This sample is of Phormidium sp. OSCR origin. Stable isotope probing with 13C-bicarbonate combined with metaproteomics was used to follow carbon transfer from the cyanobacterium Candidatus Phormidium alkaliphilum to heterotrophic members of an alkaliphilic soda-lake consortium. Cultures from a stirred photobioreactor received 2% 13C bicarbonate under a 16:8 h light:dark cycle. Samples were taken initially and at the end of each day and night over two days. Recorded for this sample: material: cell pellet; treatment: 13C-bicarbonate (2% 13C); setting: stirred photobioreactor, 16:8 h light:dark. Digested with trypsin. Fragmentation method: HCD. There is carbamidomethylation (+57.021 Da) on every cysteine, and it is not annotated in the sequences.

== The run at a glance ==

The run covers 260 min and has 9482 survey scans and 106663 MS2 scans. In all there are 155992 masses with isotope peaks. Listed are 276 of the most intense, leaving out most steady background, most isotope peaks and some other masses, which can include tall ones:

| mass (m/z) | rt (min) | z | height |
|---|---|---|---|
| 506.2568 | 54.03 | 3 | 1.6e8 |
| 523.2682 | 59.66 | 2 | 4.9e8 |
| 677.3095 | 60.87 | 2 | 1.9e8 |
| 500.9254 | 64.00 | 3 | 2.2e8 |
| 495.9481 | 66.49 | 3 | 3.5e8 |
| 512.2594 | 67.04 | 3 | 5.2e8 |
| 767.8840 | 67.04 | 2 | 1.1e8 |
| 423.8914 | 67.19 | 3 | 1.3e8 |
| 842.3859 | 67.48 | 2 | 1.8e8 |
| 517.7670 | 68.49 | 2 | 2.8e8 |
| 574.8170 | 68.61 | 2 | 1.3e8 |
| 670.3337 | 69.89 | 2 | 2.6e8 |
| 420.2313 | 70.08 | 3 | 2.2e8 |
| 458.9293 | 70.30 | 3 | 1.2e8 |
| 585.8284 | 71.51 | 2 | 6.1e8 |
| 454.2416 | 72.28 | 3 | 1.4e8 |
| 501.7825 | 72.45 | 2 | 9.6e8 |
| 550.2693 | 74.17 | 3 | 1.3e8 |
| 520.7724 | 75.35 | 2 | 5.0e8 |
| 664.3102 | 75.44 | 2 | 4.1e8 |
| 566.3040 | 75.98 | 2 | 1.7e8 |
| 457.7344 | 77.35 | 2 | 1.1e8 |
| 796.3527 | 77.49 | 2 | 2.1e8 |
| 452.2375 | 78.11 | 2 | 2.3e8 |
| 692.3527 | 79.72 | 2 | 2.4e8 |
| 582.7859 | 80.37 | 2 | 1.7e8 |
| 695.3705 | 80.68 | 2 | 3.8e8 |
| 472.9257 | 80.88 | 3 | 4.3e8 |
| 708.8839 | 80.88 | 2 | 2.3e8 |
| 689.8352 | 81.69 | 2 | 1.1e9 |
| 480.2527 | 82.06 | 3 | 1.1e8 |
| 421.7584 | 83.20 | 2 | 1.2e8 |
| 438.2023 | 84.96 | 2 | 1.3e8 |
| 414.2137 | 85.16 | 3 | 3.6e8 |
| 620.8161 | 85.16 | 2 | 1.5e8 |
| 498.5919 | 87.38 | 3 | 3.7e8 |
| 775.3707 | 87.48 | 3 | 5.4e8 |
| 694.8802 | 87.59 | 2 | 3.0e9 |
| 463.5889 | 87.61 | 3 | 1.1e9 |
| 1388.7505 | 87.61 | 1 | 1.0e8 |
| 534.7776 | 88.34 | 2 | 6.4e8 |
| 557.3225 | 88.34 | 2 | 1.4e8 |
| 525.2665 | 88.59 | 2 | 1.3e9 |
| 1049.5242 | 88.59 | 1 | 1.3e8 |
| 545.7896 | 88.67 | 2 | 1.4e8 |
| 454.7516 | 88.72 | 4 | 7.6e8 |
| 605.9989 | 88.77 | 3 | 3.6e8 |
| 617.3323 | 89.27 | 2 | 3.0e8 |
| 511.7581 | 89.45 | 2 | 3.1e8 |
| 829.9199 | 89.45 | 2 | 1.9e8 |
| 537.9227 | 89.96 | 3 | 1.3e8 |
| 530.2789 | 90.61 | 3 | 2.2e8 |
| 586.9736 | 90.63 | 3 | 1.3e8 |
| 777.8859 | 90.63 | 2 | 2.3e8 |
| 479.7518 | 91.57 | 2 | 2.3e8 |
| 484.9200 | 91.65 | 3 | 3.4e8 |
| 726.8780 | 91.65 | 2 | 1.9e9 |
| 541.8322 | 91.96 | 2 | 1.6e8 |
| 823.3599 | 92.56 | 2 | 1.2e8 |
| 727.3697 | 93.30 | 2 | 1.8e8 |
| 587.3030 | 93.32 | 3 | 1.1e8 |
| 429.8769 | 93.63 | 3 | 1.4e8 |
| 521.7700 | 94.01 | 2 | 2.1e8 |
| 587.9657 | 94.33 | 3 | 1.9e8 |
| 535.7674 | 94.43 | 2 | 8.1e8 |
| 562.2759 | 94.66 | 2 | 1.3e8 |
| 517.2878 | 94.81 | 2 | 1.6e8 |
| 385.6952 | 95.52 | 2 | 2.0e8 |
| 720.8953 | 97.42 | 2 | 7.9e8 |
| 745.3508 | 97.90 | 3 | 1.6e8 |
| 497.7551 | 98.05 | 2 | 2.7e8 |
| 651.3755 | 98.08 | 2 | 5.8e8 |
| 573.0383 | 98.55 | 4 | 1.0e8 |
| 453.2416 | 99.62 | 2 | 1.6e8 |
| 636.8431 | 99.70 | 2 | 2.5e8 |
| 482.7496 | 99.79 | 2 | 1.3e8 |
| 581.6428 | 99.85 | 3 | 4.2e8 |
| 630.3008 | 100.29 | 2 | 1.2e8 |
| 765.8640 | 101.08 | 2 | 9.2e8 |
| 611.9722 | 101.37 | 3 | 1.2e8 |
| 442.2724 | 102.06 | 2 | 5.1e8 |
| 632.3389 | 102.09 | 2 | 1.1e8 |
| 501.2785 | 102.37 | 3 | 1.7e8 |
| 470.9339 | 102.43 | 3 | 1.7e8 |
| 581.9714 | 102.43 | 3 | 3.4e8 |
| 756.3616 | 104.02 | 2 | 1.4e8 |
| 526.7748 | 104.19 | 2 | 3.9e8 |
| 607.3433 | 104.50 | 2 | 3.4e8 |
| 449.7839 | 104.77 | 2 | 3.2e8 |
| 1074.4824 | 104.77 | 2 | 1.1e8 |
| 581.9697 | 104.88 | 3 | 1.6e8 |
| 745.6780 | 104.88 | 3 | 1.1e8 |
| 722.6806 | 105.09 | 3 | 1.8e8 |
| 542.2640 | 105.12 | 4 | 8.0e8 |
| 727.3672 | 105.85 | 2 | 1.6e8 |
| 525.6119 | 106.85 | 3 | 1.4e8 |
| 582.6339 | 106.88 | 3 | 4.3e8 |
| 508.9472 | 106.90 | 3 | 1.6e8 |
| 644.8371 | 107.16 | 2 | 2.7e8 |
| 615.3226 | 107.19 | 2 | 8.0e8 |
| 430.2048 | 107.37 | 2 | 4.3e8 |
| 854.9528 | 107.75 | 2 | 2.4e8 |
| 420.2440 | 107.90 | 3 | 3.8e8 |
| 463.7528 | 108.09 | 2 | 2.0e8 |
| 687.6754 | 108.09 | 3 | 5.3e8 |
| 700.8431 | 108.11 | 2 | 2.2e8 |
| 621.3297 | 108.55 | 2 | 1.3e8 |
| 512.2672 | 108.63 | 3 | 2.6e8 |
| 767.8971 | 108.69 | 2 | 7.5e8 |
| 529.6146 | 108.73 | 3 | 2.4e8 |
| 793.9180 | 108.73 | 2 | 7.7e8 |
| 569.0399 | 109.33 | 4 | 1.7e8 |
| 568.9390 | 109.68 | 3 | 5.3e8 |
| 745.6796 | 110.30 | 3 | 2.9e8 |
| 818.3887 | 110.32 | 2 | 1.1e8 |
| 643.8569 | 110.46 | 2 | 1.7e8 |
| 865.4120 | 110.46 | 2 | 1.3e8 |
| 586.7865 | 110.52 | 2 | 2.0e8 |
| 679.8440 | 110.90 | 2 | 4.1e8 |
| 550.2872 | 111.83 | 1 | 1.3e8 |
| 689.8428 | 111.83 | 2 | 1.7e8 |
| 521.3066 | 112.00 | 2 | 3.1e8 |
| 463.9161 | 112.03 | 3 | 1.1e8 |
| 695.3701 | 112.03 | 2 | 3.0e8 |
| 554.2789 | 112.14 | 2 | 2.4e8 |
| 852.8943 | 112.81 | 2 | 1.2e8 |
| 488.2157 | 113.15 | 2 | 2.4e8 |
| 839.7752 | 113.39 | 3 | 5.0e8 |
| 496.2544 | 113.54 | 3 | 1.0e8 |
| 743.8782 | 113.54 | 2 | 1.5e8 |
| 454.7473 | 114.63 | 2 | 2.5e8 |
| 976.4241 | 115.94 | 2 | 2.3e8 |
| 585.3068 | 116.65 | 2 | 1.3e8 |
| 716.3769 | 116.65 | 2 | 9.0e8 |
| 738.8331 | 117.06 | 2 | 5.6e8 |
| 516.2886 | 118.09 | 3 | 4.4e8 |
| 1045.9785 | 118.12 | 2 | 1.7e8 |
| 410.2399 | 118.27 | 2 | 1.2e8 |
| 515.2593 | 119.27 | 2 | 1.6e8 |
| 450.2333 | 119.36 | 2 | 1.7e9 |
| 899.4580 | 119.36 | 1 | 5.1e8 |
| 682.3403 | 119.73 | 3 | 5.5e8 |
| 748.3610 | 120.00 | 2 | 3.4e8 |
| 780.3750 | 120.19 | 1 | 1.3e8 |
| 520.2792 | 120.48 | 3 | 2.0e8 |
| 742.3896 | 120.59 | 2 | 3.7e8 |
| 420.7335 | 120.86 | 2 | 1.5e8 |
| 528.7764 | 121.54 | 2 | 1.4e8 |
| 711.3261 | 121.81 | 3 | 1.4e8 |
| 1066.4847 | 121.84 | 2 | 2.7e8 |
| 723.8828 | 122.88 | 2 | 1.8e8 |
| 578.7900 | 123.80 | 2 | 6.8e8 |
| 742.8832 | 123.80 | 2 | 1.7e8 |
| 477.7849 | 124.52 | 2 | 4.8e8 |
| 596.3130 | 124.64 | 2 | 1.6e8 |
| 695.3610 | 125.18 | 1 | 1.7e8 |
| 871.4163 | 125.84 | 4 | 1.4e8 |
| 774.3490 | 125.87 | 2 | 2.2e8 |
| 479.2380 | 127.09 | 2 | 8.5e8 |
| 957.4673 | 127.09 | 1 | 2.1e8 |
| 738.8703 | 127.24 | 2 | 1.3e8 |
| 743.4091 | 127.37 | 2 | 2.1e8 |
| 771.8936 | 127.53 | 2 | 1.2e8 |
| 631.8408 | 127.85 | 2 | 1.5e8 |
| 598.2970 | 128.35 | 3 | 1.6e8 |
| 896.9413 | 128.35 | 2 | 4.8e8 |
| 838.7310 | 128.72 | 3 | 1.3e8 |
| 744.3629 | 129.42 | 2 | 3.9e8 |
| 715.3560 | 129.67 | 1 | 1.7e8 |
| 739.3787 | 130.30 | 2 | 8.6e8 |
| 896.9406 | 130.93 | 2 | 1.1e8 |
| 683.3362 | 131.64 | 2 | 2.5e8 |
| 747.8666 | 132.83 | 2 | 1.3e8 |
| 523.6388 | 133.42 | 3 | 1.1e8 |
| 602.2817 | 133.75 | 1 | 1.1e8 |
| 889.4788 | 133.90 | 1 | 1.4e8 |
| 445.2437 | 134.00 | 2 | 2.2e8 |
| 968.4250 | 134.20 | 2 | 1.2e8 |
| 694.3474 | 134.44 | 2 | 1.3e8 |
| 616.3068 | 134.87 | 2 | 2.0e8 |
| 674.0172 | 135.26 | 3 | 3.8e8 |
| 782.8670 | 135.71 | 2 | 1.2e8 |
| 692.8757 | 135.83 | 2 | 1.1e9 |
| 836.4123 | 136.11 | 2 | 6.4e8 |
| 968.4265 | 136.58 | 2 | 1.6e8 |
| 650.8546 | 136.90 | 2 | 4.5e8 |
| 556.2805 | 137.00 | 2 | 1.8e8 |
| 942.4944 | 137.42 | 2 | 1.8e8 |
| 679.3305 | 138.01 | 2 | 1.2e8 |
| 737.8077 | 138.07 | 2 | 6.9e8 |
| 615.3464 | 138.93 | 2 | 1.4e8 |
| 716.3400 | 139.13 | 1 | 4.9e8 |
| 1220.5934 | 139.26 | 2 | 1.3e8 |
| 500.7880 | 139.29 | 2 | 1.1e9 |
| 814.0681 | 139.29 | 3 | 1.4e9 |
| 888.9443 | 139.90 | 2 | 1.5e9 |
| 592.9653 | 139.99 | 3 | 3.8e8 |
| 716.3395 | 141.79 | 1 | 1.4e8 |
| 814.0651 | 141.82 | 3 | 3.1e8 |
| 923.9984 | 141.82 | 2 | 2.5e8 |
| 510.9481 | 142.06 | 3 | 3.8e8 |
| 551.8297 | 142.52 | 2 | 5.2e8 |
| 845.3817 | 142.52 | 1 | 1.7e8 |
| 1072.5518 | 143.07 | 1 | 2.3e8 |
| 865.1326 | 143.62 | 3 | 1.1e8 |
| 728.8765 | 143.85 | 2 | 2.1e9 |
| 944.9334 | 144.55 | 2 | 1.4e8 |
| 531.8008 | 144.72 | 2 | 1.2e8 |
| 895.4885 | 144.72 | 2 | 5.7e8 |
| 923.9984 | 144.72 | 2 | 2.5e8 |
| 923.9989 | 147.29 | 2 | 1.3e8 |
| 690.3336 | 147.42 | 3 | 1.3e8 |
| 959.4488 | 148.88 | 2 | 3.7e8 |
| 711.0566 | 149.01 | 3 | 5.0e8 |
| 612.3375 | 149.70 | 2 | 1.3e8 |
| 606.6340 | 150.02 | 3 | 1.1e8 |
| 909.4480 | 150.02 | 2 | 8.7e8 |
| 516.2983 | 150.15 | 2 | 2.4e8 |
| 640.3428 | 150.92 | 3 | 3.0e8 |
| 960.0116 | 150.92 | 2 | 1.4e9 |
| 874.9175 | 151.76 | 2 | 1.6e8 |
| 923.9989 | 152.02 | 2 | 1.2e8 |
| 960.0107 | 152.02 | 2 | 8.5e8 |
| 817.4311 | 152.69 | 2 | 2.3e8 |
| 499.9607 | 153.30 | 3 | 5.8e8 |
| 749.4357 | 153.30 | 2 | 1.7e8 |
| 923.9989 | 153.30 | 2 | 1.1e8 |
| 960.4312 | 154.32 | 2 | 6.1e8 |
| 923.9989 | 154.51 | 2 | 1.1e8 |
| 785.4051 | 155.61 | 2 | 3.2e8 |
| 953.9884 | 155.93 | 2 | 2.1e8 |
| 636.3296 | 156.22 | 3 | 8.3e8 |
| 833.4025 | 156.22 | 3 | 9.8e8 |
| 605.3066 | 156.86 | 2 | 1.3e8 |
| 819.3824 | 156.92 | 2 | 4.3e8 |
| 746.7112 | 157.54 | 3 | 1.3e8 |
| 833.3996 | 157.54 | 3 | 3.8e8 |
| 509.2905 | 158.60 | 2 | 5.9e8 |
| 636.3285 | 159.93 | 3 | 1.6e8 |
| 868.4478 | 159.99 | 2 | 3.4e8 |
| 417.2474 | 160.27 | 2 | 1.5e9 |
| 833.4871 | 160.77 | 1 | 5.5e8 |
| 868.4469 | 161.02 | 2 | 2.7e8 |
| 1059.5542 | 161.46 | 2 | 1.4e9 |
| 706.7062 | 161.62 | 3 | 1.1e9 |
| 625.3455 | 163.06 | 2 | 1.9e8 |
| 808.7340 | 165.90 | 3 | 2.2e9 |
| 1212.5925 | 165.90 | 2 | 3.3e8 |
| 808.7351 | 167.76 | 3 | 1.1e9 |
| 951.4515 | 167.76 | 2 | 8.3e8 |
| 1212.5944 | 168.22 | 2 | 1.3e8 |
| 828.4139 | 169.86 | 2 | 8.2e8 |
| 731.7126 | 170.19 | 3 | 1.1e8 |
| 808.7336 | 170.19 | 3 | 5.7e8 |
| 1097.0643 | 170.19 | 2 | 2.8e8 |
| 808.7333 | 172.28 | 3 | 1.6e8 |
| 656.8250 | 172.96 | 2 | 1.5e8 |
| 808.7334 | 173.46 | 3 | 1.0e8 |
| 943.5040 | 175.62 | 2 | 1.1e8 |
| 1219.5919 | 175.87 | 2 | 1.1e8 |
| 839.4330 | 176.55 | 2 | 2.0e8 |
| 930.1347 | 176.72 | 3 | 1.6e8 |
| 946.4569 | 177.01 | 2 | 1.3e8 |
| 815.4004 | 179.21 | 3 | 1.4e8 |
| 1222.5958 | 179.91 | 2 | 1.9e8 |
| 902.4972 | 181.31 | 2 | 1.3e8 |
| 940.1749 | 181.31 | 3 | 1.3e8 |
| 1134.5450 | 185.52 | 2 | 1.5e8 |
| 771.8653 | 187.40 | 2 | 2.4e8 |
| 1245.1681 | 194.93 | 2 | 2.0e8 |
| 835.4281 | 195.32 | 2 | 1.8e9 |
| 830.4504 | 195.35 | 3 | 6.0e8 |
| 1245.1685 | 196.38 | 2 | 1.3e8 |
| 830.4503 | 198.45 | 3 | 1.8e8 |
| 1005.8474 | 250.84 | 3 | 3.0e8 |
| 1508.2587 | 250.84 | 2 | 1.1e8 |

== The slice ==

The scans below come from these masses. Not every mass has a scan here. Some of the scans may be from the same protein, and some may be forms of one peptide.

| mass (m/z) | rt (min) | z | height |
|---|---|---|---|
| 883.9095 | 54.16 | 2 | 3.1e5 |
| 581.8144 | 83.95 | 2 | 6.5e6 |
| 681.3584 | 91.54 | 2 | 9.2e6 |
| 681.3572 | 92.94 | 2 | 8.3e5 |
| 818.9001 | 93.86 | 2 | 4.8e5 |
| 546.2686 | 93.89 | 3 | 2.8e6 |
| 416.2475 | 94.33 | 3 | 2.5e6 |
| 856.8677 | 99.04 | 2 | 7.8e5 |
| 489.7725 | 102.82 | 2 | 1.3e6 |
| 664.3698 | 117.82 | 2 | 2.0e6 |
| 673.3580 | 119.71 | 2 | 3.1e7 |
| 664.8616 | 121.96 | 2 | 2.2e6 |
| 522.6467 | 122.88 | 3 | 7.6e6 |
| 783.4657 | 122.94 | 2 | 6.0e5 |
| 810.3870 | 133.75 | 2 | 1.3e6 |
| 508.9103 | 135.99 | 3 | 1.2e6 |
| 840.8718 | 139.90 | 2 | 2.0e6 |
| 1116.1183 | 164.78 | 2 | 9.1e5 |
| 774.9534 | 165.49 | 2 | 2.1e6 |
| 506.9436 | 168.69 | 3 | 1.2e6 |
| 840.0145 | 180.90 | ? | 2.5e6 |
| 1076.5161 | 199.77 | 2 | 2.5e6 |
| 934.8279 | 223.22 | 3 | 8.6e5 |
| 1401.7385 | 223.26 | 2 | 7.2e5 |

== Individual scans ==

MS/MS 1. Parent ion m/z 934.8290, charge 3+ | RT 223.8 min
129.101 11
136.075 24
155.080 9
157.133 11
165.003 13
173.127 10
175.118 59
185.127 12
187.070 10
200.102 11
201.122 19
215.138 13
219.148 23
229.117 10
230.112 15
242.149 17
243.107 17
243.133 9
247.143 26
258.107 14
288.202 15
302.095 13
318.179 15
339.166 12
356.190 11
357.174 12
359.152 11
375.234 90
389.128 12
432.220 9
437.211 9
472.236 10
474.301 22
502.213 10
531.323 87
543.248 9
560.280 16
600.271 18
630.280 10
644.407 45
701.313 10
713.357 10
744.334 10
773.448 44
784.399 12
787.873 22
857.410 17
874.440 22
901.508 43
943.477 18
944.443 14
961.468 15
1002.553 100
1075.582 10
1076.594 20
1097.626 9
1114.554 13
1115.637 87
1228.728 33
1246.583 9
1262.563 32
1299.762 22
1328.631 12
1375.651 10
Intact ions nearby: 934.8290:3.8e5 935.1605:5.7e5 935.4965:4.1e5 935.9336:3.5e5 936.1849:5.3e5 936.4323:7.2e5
Assignment: FVANQSNLSGEDLQAILTQEIGVSLR - near certain
Explained peaks: {"AI-CO internal": 157.133, "LS-CO internal": 173.127, "y1": 175.118, "AI internal": 185.127, "GE internal": 187.070, "QA internal": 200.102, "LS internal": 201.122, "LT internal": 215.138, "a2": 219.148, "DL internal": 229.117, "TQ internal": 230.112, "LQ internal": 242.149, "NQ internal": 243.107, "EI internal": 243.133, "b2": 247.143, "QE internal": 258.107, "y2": 288.202, "GED internal": 302.095, "b3": 318.179, "DLQ internal": 357.174, "TQE internal": 359.152, "y3": 375.234, "SGED internal": 389.128, "b4": 432.220, "LTQE internal": 472.236, "y4": 474.301, "y5": 531.323, "b5-NH3": 543.248, "b5": 560.280, "b6-NH3": 630.280, "y6": 644.407, "b7-NH3": 744.334, "y7": 773.448, "b8-NH3": 857.410, "b8": 874.440, "y8": 901.508, "b9-NH3": 944.443, "b9": 961.468, "y9": 1002.553, "y10-H2O": 1097.626, "y10": 1115.637, "y11": 1228.728, "b12": 1262.563, "y12": 1299.762, "b13": 1375.651}

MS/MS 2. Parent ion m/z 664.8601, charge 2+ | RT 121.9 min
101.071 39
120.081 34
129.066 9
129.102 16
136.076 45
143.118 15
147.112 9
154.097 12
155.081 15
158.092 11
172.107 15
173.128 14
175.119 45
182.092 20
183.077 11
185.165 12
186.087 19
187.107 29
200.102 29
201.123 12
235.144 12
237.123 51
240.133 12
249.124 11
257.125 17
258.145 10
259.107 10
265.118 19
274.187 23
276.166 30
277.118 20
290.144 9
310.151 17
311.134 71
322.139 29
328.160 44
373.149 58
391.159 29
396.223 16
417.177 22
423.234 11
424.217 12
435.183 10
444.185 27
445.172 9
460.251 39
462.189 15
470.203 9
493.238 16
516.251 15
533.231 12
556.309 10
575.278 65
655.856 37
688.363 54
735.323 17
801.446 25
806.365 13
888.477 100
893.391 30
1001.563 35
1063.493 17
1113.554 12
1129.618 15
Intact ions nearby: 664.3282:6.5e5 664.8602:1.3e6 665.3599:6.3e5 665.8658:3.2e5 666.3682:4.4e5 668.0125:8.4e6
Assignment: QAQISLLN[+0.9840]GEVR - near certain
Explained peaks: {"a1": 101.071, "y1-NH3": 158.092, "a2": 172.107, "IS-CO internal": 173.128, "y1": 175.119, "b2-H2O": 182.092, "b2-NH3": 183.077, "b2": 200.102, "IS internal": 201.123, "y2": 274.187, "b3-H2O": 310.151, "b3-NH3": 311.134, "b3": 328.160, "b4-H2O": 423.234, "b4-NH3": 424.217, "y4": 460.251, "y10-H2O^2+": 556.309, "y5": 575.278, "p-H2O^2+": 655.856, "y6": 688.363, "y7": 801.446, "y8": 888.477, "y9": 1001.563, "y10": 1129.618}

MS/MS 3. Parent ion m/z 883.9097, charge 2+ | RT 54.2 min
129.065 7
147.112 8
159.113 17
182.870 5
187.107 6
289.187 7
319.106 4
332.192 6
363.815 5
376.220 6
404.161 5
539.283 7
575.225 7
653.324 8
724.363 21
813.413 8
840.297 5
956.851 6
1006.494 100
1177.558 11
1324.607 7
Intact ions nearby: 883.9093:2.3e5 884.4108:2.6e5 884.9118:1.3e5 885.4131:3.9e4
Assignment: SVAGQM[+15.9949]GNPGQANYSAAK - near certain
Explained peaks: {"AG internal": 129.065, "y1": 147.112, "a2": 159.113, "b2": 187.107, "y3": 289.187, "M[+15.9949]GN internal": 319.106, "y4": 376.220, "AGQM[+15.9949] internal": 404.161, "y5": 539.283, "y6": 653.324, "y7": 724.363, "y10": 1006.494, "y12": 1177.558}

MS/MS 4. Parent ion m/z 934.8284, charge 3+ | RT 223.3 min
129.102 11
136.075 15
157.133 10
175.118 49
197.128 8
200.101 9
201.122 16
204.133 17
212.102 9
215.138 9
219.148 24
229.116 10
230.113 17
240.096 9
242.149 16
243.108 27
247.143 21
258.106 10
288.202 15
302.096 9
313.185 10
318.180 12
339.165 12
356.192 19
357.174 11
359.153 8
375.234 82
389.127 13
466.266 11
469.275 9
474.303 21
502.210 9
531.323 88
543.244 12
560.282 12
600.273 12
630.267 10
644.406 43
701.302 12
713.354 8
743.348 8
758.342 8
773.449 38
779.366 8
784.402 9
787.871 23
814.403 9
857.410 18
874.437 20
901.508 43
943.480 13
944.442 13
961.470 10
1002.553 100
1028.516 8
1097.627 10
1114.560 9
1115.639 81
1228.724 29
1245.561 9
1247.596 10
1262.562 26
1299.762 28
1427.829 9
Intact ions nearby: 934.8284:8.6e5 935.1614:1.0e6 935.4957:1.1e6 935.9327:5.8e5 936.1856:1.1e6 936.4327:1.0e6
The same precursor as scan 1. The peaks in common include scan 1's y5, y6, y7, y8, y9, y10, y11 and y12.
Assignment: FVANQSNLSGEDLQAILTQEIGVSLR - near certain
Explained peaks: {"y1": 175.118, "LT-H2O internal": 197.128, "QA internal": 200.101, "LS internal": 201.122, "TQ-H2O internal": 212.102, "LT internal": 215.138, "a2": 219.148, "DL internal": 229.116, "TQ internal": 230.113, "QE-H2O internal": 240.096, "LQ internal": 242.149, "NQ internal": 243.108, "b2": 247.143, "QE internal": 258.106, "y2": 288.202, "GED internal": 302.096, "LQA internal": 313.185, "b3": 318.180, "DLQ internal": 357.174, "TQE internal": 359.153, "y3": 375.234, "SGED internal": 389.127, "y4": 474.303, "y5": 531.323, "b5": 560.282, "y6": 644.406, "b7-H2O": 743.348, "y7": 773.449, "b8-NH3": 857.410, "b8": 874.437, "y8": 901.508, "b9-NH3": 944.442, "b9": 961.470, "y9": 1002.553, "y10-H2O": 1097.627, "y10": 1115.639, "y11": 1228.724, "b12": 1262.562, "y12": 1299.762, "y13": 1427.829}

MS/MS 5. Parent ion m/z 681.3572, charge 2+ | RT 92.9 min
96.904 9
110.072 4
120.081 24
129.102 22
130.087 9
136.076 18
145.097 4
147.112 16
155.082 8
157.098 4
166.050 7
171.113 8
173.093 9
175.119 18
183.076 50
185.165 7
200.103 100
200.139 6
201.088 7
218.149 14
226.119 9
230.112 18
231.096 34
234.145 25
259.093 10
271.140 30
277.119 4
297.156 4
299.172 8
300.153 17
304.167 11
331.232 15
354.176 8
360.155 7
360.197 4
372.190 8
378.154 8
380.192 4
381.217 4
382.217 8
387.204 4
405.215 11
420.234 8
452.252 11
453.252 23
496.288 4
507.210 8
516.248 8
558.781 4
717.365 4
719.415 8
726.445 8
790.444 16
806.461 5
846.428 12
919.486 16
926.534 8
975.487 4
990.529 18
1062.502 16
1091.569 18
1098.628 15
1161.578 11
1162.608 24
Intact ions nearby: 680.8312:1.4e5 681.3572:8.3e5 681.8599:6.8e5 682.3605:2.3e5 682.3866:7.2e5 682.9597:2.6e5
Assignment: AQATAEAM[+15.9949]QILAK - near certain
Explained peaks: {"y1-H2O": 129.102, "y1-NH3": 130.087, "AT-CO internal": 145.097, "y1": 147.112, "AT-H2O internal": 155.082, "AT internal": 173.093, "b2-NH3": 183.076, "b2": 200.103, "y2-H2O": 200.139, "AE internal": 201.088, "y2": 218.149, "b3": 271.140, "y3": 331.232, "b4-H2O": 354.176, "b4": 372.190, "y6": 719.415, "y7-CH4SO": 726.445, "y7": 790.444, "y8": 919.486, "y9-CH4SO": 926.534, "y9": 990.529, "y10": 1091.569, "y11": 1162.608}

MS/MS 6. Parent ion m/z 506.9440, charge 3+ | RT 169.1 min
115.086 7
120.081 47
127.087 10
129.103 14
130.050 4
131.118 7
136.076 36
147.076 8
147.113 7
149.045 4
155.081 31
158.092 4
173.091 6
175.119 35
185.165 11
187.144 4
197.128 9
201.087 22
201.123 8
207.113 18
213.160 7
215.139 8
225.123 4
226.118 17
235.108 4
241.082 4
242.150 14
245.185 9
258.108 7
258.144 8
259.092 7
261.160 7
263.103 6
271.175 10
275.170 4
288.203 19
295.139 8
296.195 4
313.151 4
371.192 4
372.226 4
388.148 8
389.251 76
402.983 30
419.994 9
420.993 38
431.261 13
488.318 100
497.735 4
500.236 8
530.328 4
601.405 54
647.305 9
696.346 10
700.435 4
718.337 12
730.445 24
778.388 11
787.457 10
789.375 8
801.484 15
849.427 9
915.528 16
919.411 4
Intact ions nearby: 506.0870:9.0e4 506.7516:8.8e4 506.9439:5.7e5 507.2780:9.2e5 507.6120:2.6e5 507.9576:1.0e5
Assignment: LQEEFAAELSLLR - likely
Explained peaks: {"F immonium": 120.081, "y1-NH3": 158.092, "y1": 175.119, "b2-NH3": 225.123, "b2": 242.150, "y2-NH3": 271.175, "y2": 288.203, "b3": 371.192, "y4": 488.318, "b4": 500.236, "y5": 601.405, "b5": 647.305, "b6": 718.337, "y6": 730.445, "b7": 789.375, "y7": 801.484}

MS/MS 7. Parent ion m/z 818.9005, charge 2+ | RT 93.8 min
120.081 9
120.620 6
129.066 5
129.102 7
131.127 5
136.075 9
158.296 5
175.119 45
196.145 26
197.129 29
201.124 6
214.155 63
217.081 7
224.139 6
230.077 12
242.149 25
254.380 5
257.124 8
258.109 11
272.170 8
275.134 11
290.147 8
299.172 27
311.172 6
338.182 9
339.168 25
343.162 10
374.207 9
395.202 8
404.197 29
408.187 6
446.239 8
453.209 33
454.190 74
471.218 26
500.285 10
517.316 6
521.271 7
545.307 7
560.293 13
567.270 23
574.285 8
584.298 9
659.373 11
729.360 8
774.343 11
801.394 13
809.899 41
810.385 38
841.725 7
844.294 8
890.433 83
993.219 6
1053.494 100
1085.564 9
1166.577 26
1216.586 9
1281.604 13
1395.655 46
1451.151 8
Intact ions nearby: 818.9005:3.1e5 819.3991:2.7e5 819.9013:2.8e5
Assignment: QINDLYACVRPCK - near certain
Source protein: Isocitrate dehydrogenase [NADP] (NIES30_13015, A0A1U7J4D6, Phormidium tenue)
Explained peaks: {"y1-H2O": 129.102, "Y immonium": 136.075, "a2": 214.155, "b2-H2O": 224.139, "ND internal": 230.077, "b2": 242.149, "b3-H2O": 338.182, "b3-NH3": 339.168, "IND internal": 343.162, "y3": 404.197, "b4-H2O": 453.209, "b4-NH3": 454.190, "b4": 471.218, "y4": 560.293, "b5-NH3": 567.270, "b5": 584.298, "y5": 659.373, "b6-H2O": 729.360, "p-H2O^2+": 809.899, "p-NH3^2+": 810.385, "y7": 890.433, "y8": 1053.494, "y9": 1166.577, "b10-NH3": 1216.586, "y10": 1281.604, "y11": 1395.655}

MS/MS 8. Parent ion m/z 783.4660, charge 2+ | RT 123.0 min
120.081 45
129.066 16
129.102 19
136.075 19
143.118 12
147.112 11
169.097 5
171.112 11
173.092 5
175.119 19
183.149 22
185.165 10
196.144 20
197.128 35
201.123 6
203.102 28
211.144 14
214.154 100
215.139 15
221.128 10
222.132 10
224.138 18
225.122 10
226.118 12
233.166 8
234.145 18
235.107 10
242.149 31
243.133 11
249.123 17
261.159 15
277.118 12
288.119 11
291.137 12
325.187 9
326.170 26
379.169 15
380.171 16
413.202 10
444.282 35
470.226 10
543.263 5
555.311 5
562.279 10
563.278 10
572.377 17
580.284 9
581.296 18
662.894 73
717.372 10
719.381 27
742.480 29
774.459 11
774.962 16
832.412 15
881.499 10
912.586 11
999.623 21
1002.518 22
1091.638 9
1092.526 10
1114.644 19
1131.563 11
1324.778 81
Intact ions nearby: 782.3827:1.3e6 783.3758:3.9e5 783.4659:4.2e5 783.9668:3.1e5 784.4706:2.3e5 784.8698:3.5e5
Assignment: QIPLDSGIGIKPISK - near certain
Source protein: Isocitrate dehydrogenase [NADP] (NIES30_13015, A0A1U7J4D6, Phormidium tenue)
Explained peaks: {"y1-H2O": 129.102, "GI-CO internal": 143.118, "y1": 147.112, "GI internal": 171.112, "IP-CO internal": 183.149, "IS internal": 201.123, "IP internal": 211.144, "a2": 214.154, "b2-H2O": 224.138, "b2-NH3": 225.122, "y2": 234.145, "b2": 242.149, "PLD internal": 326.170, "PLDS internal": 413.202, "y4": 444.282, "PLDSG internal": 470.226, "y5": 572.377, "y13^2+": 662.894, "y7": 742.480, "p-H2O^2+": 774.459, "p-NH3^2+": 774.962, "y9": 912.586, "y10": 999.623, "y11": 1114.644, "y13": 1324.778}

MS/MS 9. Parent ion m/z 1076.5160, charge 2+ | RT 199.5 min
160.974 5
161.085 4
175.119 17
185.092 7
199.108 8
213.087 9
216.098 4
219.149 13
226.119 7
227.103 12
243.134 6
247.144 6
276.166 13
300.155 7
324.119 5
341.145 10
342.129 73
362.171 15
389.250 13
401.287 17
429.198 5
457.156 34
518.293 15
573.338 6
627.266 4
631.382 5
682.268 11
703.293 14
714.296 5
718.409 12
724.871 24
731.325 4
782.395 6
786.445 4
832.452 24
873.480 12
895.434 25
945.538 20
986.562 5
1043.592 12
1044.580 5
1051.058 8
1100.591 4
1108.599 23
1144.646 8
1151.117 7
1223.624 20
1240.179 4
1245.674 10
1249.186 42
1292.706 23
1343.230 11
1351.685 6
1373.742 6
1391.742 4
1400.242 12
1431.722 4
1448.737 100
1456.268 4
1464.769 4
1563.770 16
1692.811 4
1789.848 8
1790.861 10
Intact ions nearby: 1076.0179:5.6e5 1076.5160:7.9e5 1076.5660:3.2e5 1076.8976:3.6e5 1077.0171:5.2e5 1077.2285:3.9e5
Assignment: VFDPEDPEDYLNSLEITR - very likely
Explained peaks: {"y1": 175.119, "a2": 219.149, "b2": 247.144, "y2": 276.166, "DPE-H2O internal": 324.119, "DPE internal": 342.129, "b3": 362.171, "y3": 389.250, "DPED internal": 457.156, "y4": 518.293, "y5": 631.382, "b6": 703.293, "y6": 718.409, "y7": 832.452, "y8": 945.538, "y9": 1108.599, "y10": 1223.624, "y12-H2O": 1431.722}

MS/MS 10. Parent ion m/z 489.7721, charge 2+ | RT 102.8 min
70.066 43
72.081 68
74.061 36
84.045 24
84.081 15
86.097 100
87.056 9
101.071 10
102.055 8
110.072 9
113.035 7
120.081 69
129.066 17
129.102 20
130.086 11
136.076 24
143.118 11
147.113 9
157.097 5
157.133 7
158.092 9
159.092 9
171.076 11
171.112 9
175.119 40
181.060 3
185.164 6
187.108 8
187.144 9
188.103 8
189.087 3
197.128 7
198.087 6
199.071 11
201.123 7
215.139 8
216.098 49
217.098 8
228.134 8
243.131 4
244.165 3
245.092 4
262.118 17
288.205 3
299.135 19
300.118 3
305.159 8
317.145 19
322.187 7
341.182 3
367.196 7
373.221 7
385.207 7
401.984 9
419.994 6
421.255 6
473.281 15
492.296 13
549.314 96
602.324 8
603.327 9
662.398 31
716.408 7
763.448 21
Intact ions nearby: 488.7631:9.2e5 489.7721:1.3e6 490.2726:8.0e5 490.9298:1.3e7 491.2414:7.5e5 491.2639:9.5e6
Assignment: TNTLGAVFR - near certain
Source protein: Asparagine--tRNA ligase (asnS, A0A1U7J840, Phormidium tenue)
Explained peaks: {"V immonium": 72.081, "a1": 74.061, "L/I immonium": 86.097, "N immonium": 87.056, "GA-CO internal": 101.071, "F immonium": 120.081, "GA internal": 129.066, "LG-CO internal": 143.118, "y1-NH3": 158.092, "LG internal": 171.112, "y1": 175.119, "TL-CO internal": 187.144, "a2": 188.103, "TL-H2O internal": 197.128, "b2-H2O": 198.087, "b2-NH3": 199.071, "TL internal": 215.139, "b2": 216.098, "GAV internal": 228.134, "b3-H2O": 299.135, "b3-NH3": 300.118, "y2-NH3": 305.159, "b3": 317.145, "y2": 322.187, "y7-H2O^2+": 373.221, "y3": 421.255, "y4": 492.296, "y5": 549.314, "y6": 662.398, "y7": 763.448}

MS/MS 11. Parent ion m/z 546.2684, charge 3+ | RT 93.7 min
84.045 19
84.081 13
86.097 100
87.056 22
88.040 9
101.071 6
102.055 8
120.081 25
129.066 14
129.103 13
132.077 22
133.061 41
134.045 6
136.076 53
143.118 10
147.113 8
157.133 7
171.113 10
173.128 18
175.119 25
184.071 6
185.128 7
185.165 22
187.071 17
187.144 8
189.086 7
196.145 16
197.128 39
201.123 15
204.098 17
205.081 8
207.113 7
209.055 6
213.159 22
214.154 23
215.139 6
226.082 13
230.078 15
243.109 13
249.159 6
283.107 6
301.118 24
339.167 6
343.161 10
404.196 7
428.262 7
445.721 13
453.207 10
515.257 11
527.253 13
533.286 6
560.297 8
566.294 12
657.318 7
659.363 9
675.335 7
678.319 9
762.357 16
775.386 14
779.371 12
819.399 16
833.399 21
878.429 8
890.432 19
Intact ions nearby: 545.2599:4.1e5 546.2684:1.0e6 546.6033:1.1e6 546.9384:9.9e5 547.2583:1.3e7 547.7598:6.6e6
Same neutral mass as scan 7, at another charge and at about the same time. Shared peaks include scan 7's y3, y4, y5 and y7.
Assignment: QINDLYACVRPCK - very likely
Source protein: Isocitrate dehydrogenase [NADP] (NIES30_13015, A0A1U7J4D6, Phormidium tenue)
Explained peaks: {"Q-NH3 immonium": 84.045, "K-NH3 immonium": 84.081, "L/I immonium": 86.097, "N immonium": 87.056, "D immonium": 88.040, "a1": 101.071, "y1-H2O": 129.103, "Y immonium": 136.076, "y1": 147.113, "a2": 214.154, "b3-NH3": 339.167, "IND internal": 343.161, "y3": 404.196, "y7^2+": 445.721, "b4-H2O": 453.207, "y8^2+": 527.253, "y4": 560.297, "b5-H2O": 566.294, "b11-NH3^2+": 657.318, "y5": 659.363, "y6": 819.399, "y7": 890.432}

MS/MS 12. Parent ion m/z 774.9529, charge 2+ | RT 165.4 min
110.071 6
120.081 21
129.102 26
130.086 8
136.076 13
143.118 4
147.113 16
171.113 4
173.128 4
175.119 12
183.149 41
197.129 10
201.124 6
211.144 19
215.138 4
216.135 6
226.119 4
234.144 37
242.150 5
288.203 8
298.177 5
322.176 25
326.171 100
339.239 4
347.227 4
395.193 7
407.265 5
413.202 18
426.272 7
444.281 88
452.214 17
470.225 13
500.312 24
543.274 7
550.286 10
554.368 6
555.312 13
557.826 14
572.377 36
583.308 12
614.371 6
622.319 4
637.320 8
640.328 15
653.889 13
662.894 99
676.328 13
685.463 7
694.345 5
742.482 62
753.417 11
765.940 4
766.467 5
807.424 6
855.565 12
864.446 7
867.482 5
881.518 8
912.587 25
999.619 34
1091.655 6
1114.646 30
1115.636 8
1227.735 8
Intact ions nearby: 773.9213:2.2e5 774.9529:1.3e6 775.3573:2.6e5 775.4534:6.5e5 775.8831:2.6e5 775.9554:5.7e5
Against scan 8, the neutral mass is about 17.03 Da lighter. Recurring here: scan 8's y2, y4, y5, y7, y9, y10, y11 and y13^2+.
Assignment: [-17.0265]-QIPLDSGIGIKPISK - near certain
Source protein: Isocitrate dehydrogenase [NADP] (NIES30_13015, A0A1U7J4D6, Phormidium tenue)
Explained peaks: {"y1-H2O": 129.102, "y1-NH3": 130.086, "GI-CO internal": 143.118, "y1": 147.113, "GI internal": 171.113, "IS-CO internal": 173.128, "IP-CO internal": 183.149, "a2": 197.129, "IS internal": 201.124, "IP internal": 211.144, "y2-H2O": 216.135, "y2": 234.144, "PIS internal": 298.177, "b3": 322.176, "PLD internal": 326.171, "IKP internal": 339.239, "y3": 347.227, "PLDS internal": 413.202, "y4-H2O": 426.272, "y4": 444.281, "PLDSG internal": 470.225, "y10^2+": 500.312, "b5": 550.286, "y5-H2O": 554.368, "y11^2+": 557.826, "y5": 572.377, "PLDSGI internal": 583.308, "y12^2+": 614.371, "b6": 637.320, "y13-H2O^2+": 653.889, "y13^2+": 662.894, "b7-H2O": 676.328, "y6": 685.463, "b7": 694.345, "y7": 742.482, "p-H2O^2+": 765.940, "b8": 807.424, "y8": 855.565, "b9": 864.446, "y9": 912.587, "y10": 999.619, "y11": 1114.646, "y12": 1227.735}

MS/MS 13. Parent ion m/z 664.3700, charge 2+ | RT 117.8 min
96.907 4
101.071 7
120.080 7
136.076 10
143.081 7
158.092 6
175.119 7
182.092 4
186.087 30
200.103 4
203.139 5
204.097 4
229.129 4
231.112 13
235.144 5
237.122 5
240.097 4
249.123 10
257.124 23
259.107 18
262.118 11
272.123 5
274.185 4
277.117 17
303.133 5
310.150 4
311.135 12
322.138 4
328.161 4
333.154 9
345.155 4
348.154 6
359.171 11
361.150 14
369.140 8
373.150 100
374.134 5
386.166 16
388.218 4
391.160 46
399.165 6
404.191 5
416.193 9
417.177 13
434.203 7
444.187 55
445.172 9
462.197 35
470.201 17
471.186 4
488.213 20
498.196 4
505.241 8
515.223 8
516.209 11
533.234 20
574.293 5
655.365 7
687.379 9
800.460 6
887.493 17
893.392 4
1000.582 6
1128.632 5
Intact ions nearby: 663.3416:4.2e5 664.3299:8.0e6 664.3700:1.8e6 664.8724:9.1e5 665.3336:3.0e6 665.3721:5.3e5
Against scan 2, the neutral mass is about 0.98 Da lighter. Recurring here: scan 2's b2, b3, y1 and y2. Shifted by that mass: that scan's y5 to 574.293, y6 to 687.379, y7 to 800.460, y8 to 887.493, y9 to 1000.582.
Assignment: QAQISLLNGEVR - very likely
Explained peaks: {"a1": 101.071, "y1-NH3": 158.092, "y1": 175.119, "b2-H2O": 182.092, "b2": 200.103, "y2": 274.185, "b3-H2O": 310.150, "b3-NH3": 311.135, "b3": 328.161, "y5": 574.293, "p-H2O^2+": 655.365, "y6": 687.379, "y7": 800.460, "y8": 887.493, "y9": 1000.582, "y10": 1128.632}

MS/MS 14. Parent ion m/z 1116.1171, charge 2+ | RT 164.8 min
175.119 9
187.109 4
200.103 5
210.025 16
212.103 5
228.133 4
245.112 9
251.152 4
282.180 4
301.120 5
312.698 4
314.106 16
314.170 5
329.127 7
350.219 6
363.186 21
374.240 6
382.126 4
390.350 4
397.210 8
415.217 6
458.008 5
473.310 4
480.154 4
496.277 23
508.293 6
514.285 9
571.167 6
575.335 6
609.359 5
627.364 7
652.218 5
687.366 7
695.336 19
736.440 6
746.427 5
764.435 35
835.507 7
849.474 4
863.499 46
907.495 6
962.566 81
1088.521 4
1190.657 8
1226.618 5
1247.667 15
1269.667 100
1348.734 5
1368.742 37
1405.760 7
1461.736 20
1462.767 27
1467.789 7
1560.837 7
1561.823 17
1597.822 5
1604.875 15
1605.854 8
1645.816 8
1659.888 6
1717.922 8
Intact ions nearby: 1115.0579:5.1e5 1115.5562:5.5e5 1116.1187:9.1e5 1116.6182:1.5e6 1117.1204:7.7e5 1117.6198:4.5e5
Assignment: AEITVLHVVPPQVSADLVSEK - very likely
Explained peaks: {"VS internal": 187.109, "QV internal": 228.133, "b3": 314.170, "VLH internal": 350.219, "y3": 363.186, "b4-H2O": 397.210, "b4": 415.217, "b5-H2O": 496.277, "b5": 514.285, "y5": 575.335, "b6-H2O": 609.359, "b6": 627.364, "b7-H2O": 746.427, "b7": 764.435, "b8": 863.499, "b9": 962.566, "y12": 1269.667, "y13": 1368.742, "y14": 1467.789, "y15": 1604.875, "y16": 1717.922}

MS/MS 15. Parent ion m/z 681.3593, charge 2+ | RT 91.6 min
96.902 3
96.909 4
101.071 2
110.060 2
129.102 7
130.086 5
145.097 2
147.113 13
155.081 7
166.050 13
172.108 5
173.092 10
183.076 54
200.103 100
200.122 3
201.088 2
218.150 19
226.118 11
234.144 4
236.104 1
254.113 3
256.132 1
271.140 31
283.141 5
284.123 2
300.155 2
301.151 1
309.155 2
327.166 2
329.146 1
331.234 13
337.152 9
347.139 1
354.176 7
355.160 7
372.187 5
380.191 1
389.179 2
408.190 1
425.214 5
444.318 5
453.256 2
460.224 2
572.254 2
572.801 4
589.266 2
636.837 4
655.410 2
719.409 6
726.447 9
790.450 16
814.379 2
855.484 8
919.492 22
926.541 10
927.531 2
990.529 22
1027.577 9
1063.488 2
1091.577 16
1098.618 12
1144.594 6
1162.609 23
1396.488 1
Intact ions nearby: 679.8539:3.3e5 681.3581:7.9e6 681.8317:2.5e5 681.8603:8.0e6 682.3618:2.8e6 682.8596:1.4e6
Same precursor as scan 5. The peaks in common include that scan's y2, y3, y6, y7, y8, y9, y10 and y11.
Assignment: AQATAEAM[+15.9949]QILAK - near certain
Explained peaks: {"Q immonium": 101.071, "y1-H2O": 129.102, "y1-NH3": 130.086, "AT-CO internal": 145.097, "y1": 147.113, "AT-H2O internal": 155.081, "a2": 172.108, "AT internal": 173.092, "b2-NH3": 183.076, "b2": 200.103, "AE internal": 201.088, "y2": 218.150, "b3-NH3": 254.113, "b3": 271.140, "QAT-H2O internal": 283.141, "QAT internal": 301.151, "y3": 331.234, "AM[+15.9949]Q internal": 347.139, "b4-H2O": 354.176, "b4-NH3": 355.160, "b4": 372.187, "b5-H2O": 425.214, "y4": 444.318, "AM[+15.9949]QI internal": 460.224, "y11-H2O^2+": 572.801, "y12-H2O^2+": 636.837, "y6-CH4SO": 655.410, "y6": 719.409, "y7-CH4SO": 726.447, "y7": 790.450, "y8": 919.492, "y9": 990.529, "y10-CH4SO": 1027.577, "y10": 1091.577, "y11-CH4SO": 1098.618, "y11-H2O": 1144.594, "y11": 1162.609}

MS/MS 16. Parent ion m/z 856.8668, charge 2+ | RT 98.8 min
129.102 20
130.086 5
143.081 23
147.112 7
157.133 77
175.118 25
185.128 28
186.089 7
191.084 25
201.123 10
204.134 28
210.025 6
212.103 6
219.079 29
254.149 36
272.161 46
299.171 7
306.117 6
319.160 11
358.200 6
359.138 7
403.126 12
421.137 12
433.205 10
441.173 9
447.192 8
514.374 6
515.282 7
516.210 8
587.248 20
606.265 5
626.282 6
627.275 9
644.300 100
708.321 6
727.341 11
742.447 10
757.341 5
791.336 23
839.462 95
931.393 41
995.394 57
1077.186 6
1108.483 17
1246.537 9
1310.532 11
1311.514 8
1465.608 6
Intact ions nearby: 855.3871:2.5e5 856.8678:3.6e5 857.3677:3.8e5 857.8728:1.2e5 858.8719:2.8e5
Assignment: AISMSDLGM[+15.9949]M[+15.9949]PNNDGK - near certain
Explained peaks: {"y1-H2O": 129.102, "y1-NH3": 130.086, "y1": 147.112, "a2": 157.133, "b2": 185.128, "SM-CO internal": 191.084, "IS internal": 201.123, "y2": 204.134, "PN internal": 212.103, "SM internal": 219.079, "b3-H2O": 254.149, "b3": 272.161, "y3": 319.160, "M[+15.9949]PN internal": 359.138, "SMSD internal": 421.137, "y4": 433.205, "PNND internal": 441.173, "MSDL internal": 447.192, "b6-H2O": 587.248, "y6-NH3": 627.275, "y6": 644.300, "y7-CH4SO": 727.341, "y7": 791.336, "y9-CH4SO": 931.393, "y9": 995.394, "y10": 1108.483, "y12-CH4SO": 1246.537, "y12": 1310.532}

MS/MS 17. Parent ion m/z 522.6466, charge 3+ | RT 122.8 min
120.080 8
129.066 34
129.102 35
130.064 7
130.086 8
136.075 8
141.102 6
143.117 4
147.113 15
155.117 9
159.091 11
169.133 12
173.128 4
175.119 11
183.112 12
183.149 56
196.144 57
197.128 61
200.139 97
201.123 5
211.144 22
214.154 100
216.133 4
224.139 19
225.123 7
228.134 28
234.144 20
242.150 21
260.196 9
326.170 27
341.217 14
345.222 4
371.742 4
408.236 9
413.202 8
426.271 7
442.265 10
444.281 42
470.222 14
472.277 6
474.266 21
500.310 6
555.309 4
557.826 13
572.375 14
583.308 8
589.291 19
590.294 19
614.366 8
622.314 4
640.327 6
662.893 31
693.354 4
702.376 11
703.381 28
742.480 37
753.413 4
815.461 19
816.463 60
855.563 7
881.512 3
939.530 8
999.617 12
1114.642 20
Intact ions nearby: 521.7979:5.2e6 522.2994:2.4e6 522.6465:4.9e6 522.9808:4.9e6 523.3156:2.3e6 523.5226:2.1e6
Same neutral mass as scan 8, in a different charge state and at about the same time. The peaks in common include that scan's y1, y2, y4, y5, y7, y10, y11 and y13^2+.
Assignment: QIPLDSGIGIKPISK - near certain
Source protein: Isocitrate dehydrogenase [NADP] (NIES30_13015, A0A1U7J4D6, Phormidium tenue)
Explained peaks: {"y1-H2O": 129.102, "y1-NH3": 130.086, "y1": 147.113, "a2": 214.154, "y2-H2O": 216.133, "b2-H2O": 224.139, "b2-NH3": 225.123, "GIG internal": 228.134, "y2": 234.144, "b2": 242.150, "PLD internal": 326.170, "GIGI internal": 341.217, "y7^2+": 371.742, "PLDS internal": 413.202, "y4-H2O": 426.271, "y13^3+": 442.265, "y4": 444.281, "PLDSG internal": 470.222, "y10^2+": 500.310, "y11^2+": 557.826, "y5": 572.375, "PLDSGI internal": 583.308, "y12^2+": 614.366, "y13^2+": 662.893, "b7-H2O": 693.354, "y7": 742.480, "y8": 855.563, "y10": 999.617, "y11": 1114.642}

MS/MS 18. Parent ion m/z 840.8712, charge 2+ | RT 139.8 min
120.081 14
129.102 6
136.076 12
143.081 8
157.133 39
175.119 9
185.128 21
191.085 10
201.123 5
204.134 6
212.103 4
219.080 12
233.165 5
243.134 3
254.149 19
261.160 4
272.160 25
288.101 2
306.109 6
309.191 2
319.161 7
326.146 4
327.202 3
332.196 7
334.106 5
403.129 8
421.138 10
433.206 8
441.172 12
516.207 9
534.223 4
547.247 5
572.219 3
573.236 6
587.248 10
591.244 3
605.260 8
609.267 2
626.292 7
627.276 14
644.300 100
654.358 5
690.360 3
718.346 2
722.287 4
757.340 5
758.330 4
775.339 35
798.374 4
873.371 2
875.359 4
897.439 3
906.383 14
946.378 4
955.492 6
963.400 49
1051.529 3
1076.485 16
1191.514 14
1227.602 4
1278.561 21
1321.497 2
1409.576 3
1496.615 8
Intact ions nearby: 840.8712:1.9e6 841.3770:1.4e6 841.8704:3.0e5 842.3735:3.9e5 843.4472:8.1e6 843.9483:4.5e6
Against scan 16, this peptide measures about 31.99 Da lighter. Shared peaks include that scan's b2, b3, y2, y3, y4 and y6. Shifted by that mass: that scan's y9 to 963.400, y10 to 1076.485.
Assignment: AISMSDLGMMPNNDGK - near certain
Explained peaks: {"y1-H2O": 129.102, "a2": 157.133, "b2": 185.128, "SM-CO internal": 191.085, "IS internal": 201.123, "y2": 204.134, "PN internal": 212.103, "SM internal": 219.080, "b3-H2O": 254.149, "b3": 272.160, "SMS-H2O internal": 288.101, "SMS internal": 306.109, "y3": 319.161, "PNN internal": 326.146, "MSD internal": 334.106, "SMSD internal": 421.138, "y4": 433.206, "PNND internal": 441.172, "y5": 547.247, "b6-H2O": 587.248, "b6": 605.260, "y6-H2O": 626.292, "y6-NH3": 627.276, "y6": 644.300, "b7": 718.346, "y7": 775.339, "y8": 906.383, "y9-NH3": 946.378, "y9": 963.400, "y10": 1076.485, "y11": 1191.514, "y13": 1409.576, "y14": 1496.615}

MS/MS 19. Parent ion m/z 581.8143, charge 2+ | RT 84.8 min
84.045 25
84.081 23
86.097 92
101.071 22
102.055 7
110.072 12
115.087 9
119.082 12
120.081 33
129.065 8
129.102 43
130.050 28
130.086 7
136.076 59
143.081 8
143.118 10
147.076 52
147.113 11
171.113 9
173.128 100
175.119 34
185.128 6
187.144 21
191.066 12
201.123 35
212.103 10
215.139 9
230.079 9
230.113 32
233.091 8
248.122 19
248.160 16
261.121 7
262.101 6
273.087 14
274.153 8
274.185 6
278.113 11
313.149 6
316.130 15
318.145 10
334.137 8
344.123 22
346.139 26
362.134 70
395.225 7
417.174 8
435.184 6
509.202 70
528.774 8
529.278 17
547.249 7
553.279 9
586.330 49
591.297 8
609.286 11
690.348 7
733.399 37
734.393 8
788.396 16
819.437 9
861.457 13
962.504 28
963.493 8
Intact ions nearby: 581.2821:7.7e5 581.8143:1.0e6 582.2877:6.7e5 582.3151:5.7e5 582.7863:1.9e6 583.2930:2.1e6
Assignment: TVTQFPNTVR - near certain
Explained peaks: {"Q-NH3 immonium": 84.045, "Q immonium": 101.071, "F immonium": 120.081, "a2": 173.128, "y1": 175.119, "b2": 201.123, "y2": 274.185, "PNT internal": 313.149, "y5": 586.330, "y6": 733.399, "b7": 788.396, "y7": 861.457, "y8": 962.504}

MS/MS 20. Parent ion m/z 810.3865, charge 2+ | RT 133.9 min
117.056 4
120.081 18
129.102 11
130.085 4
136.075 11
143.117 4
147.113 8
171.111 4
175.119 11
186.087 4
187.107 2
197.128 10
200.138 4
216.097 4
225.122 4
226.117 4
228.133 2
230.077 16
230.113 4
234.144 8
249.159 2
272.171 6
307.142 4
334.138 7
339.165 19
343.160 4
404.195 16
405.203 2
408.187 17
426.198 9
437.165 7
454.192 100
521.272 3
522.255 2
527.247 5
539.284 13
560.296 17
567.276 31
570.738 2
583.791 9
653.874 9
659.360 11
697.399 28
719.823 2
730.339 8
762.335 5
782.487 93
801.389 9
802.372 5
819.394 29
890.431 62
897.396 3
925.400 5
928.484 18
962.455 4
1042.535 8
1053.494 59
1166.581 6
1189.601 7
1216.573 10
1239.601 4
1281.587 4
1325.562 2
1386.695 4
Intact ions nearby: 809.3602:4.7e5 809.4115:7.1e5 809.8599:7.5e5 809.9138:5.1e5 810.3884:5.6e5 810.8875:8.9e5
Against scan 11, the neutral mass is about 17.02 Da lighter. Shared peaks include scan 11's y1, y3, y4, y5, y6, y7 and y8^2+.
Assignment: [-17.0265]-QINDLYACVRPCK - near certain
Source protein: Isocitrate dehydrogenase [NADP] (NIES30_13015, A0A1U7J4D6, Phormidium tenue)
Explained peaks: {"y1-H2O": 129.102, "y1-NH3": 130.085, "Y immonium": 136.075, "y1": 147.113, "a2": 197.128, "IN-CO internal": 200.138, "b2": 225.122, "IN internal": 228.133, "ND internal": 230.077, "y2": 307.142, "b3": 339.165, "IND internal": 343.160, "y3": 404.195, "a4": 426.198, "b4-NH3": 437.165, "b4": 454.192, "y8^2+": 527.247, "a5": 539.284, "y4": 560.296, "b5": 567.276, "y9^2+": 583.791, "y5": 659.360, "b6": 730.339, "y6-NH3": 802.372, "y6": 819.394, "y7": 890.431, "y8": 1053.494, "y9": 1166.581, "b10": 1216.573}

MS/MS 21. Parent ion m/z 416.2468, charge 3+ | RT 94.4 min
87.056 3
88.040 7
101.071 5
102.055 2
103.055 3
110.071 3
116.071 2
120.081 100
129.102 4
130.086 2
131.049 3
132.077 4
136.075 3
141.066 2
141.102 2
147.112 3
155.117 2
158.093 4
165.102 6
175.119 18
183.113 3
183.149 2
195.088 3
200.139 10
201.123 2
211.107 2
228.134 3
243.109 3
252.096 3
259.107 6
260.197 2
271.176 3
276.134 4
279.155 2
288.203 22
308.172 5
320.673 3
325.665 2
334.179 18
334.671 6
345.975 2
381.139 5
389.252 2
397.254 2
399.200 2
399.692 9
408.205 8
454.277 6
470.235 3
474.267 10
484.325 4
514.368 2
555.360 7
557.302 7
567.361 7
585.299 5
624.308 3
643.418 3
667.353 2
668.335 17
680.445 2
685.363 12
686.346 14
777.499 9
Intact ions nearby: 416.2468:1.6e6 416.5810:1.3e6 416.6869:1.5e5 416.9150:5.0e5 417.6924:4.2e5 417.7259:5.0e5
Assignment: NLNQPLLGHLK - very likely
Explained peaks: {"a1": 87.056, "Q immonium": 101.071, "H immonium": 110.071, "y1-H2O": 129.102, "y1-NH3": 130.086, "y1": 147.112, "a2": 200.139, "b2-NH3": 211.107, "b2": 228.134, "y2": 260.197, "y7^2+": 389.252, "y3": 397.254, "y4": 454.277, "b4": 470.235, "y5": 567.361, "y6": 680.445, "y7": 777.499}

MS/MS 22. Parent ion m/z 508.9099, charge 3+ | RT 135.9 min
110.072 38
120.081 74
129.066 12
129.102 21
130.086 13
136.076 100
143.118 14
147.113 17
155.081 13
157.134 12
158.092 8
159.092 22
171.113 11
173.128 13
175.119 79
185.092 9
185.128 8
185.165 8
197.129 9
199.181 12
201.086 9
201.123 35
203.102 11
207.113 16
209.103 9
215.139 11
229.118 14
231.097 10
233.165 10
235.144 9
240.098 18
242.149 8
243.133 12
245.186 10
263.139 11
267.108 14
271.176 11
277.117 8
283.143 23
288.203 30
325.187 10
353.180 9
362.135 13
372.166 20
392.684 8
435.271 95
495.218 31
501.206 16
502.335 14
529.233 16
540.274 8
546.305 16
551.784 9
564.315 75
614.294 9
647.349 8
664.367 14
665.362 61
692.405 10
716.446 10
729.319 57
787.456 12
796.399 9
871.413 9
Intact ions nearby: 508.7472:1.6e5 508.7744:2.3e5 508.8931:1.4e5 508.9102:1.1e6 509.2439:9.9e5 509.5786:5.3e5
Assignment: YAHELDMTEFIR - near certain
Explained peaks: {"H immonium": 110.072, "F immonium": 120.081, "Y immonium": 136.076, "y1-NH3": 158.092, "y1": 175.119, "LD-CO internal": 201.123, "TE-CO internal": 203.102, "a2": 207.113, "AH internal": 209.103, "EL-CO internal": 215.139, "LD internal": 229.118, "TE internal": 231.097, "EL internal": 243.133, "HE internal": 267.108, "y2-NH3": 271.176, "EF internal": 277.117, "y2": 288.203, "b3": 372.166, "y3": 435.271, "HELD internal": 495.218, "b4": 501.206, "y4-H2O": 546.305, "y4": 564.315, "b5": 614.294, "y5-H2O": 647.349, "y5": 665.362, "b6": 729.319, "y6": 796.399}

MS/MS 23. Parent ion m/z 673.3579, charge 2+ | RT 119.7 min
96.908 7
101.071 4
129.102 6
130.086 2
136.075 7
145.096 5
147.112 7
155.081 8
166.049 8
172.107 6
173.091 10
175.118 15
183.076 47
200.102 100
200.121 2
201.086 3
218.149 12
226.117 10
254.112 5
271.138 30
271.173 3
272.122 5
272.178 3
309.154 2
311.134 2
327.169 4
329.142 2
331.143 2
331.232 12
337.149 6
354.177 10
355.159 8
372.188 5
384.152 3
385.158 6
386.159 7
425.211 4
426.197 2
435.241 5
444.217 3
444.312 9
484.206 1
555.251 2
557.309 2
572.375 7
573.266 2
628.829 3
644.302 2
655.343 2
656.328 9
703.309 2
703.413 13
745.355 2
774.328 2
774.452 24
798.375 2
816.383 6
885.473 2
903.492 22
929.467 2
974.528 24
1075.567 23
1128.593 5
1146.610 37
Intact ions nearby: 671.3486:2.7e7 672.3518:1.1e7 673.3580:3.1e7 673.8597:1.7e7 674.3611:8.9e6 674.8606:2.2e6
Relative to scan 5, this peptide measures about 16.00 Da lighter. Shared peaks include that scan's b2, b3, b4, y1, y2 and y3. Moved by the same mass: that scan's y6 to 703.413, y7 to 774.452, y8 to 903.492, y9 to 974.528, y10 to 1075.567.
Assignment: AQATAEAMQILAK - near certain
Explained peaks: {"Q immonium": 101.071, "y1-H2O": 129.102, "y1-NH3": 130.086, "AT-CO internal": 145.096, "y1": 147.112, "AT-H2O internal": 155.081, "a2": 172.107, "AT internal": 173.091, "b2-NH3": 183.076, "b2": 200.102, "AE internal": 201.086, "y2": 218.149, "b3-NH3": 254.112, "b3": 271.138, "AEA internal": 272.122, "AMQ internal": 331.143, "y3": 331.232, "b4-H2O": 354.177, "b4-NH3": 355.159, "b4": 372.188, "b5-H2O": 425.211, "b5-NH3": 426.197, "y4": 444.312, "y5": 572.375, "y12-H2O^2+": 628.829, "y6": 703.413, "y7": 774.452, "y8-H2O": 885.473, "y8": 903.492, "y9": 974.528, "y10": 1075.567, "y11-H2O": 1128.593, "y11": 1146.610}

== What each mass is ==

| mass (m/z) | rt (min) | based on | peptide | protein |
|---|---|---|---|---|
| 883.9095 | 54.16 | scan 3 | SVAGQM[+15.9949]GNPGQANYSAAK | - |
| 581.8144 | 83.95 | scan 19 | TVTQFPNTVR | - |
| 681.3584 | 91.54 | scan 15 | AQATAEAM[+15.9949]QILAK | - |
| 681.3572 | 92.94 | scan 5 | AQATAEAM[+15.9949]QILAK | - |
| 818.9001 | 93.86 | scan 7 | QINDLYACVRPCK | Isocitrate dehydrogenase [NADP] (A0A1U7J4D6) |
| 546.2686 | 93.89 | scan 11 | QINDLYACVRPCK | Isocitrate dehydrogenase [NADP] (A0A1U7J4D6) |
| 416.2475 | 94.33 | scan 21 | NLNQPLLGHLK | - |
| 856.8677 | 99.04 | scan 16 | AISMSDLGM[+15.9949]M[+15.9949]PNNDGK | - |
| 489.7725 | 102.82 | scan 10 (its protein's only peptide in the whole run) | TNTLGAVFR | asnS (rests on one peptide) |
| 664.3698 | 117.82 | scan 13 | QAQISLLNGEVR | - |
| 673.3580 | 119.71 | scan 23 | AQATAEAMQILAK | - |
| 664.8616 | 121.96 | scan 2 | QAQISLLN[+0.9840]GEVR | - |
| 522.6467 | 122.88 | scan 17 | QIPLDSGIGIKPISK | Isocitrate dehydrogenase [NADP] (A0A1U7J4D6) |
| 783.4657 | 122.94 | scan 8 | QIPLDSGIGIKPISK | Isocitrate dehydrogenase [NADP] (A0A1U7J4D6) |
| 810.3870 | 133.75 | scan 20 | [-17.0265]-QINDLYACVRPCK | Isocitrate dehydrogenase [NADP] (A0A1U7J4D6) |
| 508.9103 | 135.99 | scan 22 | YAHELDMTEFIR | - |
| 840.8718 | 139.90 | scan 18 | AISMSDLGMMPNNDGK | - |
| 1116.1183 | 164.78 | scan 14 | AEITVLHVVPPQVSADLVSEK | - |
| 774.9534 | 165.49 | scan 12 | [-17.0265]-QIPLDSGIGIKPISK | Isocitrate dehydrogenase [NADP] (A0A1U7J4D6) |
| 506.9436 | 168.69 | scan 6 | LQEEFAAELSLLR (uncertain) | - |
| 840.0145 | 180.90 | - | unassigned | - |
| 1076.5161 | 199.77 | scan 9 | VFDPEDPEDYLNSLEITR | - |
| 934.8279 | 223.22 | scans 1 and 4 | FVANQSNLSGEDLQAILTQEIGVSLR | - |
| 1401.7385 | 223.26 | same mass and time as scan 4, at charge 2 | FVANQSNLSGEDLQAILTQEIGVSLR | - |

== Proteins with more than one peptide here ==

- Scans 7, 8, 11, 12, 17 and 20: 2 peptides of Isocitrate dehydrogenase [NADP] (NIES30_13015, A0A1U7J4D6, Phormidium tenue). These scans cover residues 120-132 and 194-208 of its 475 residues.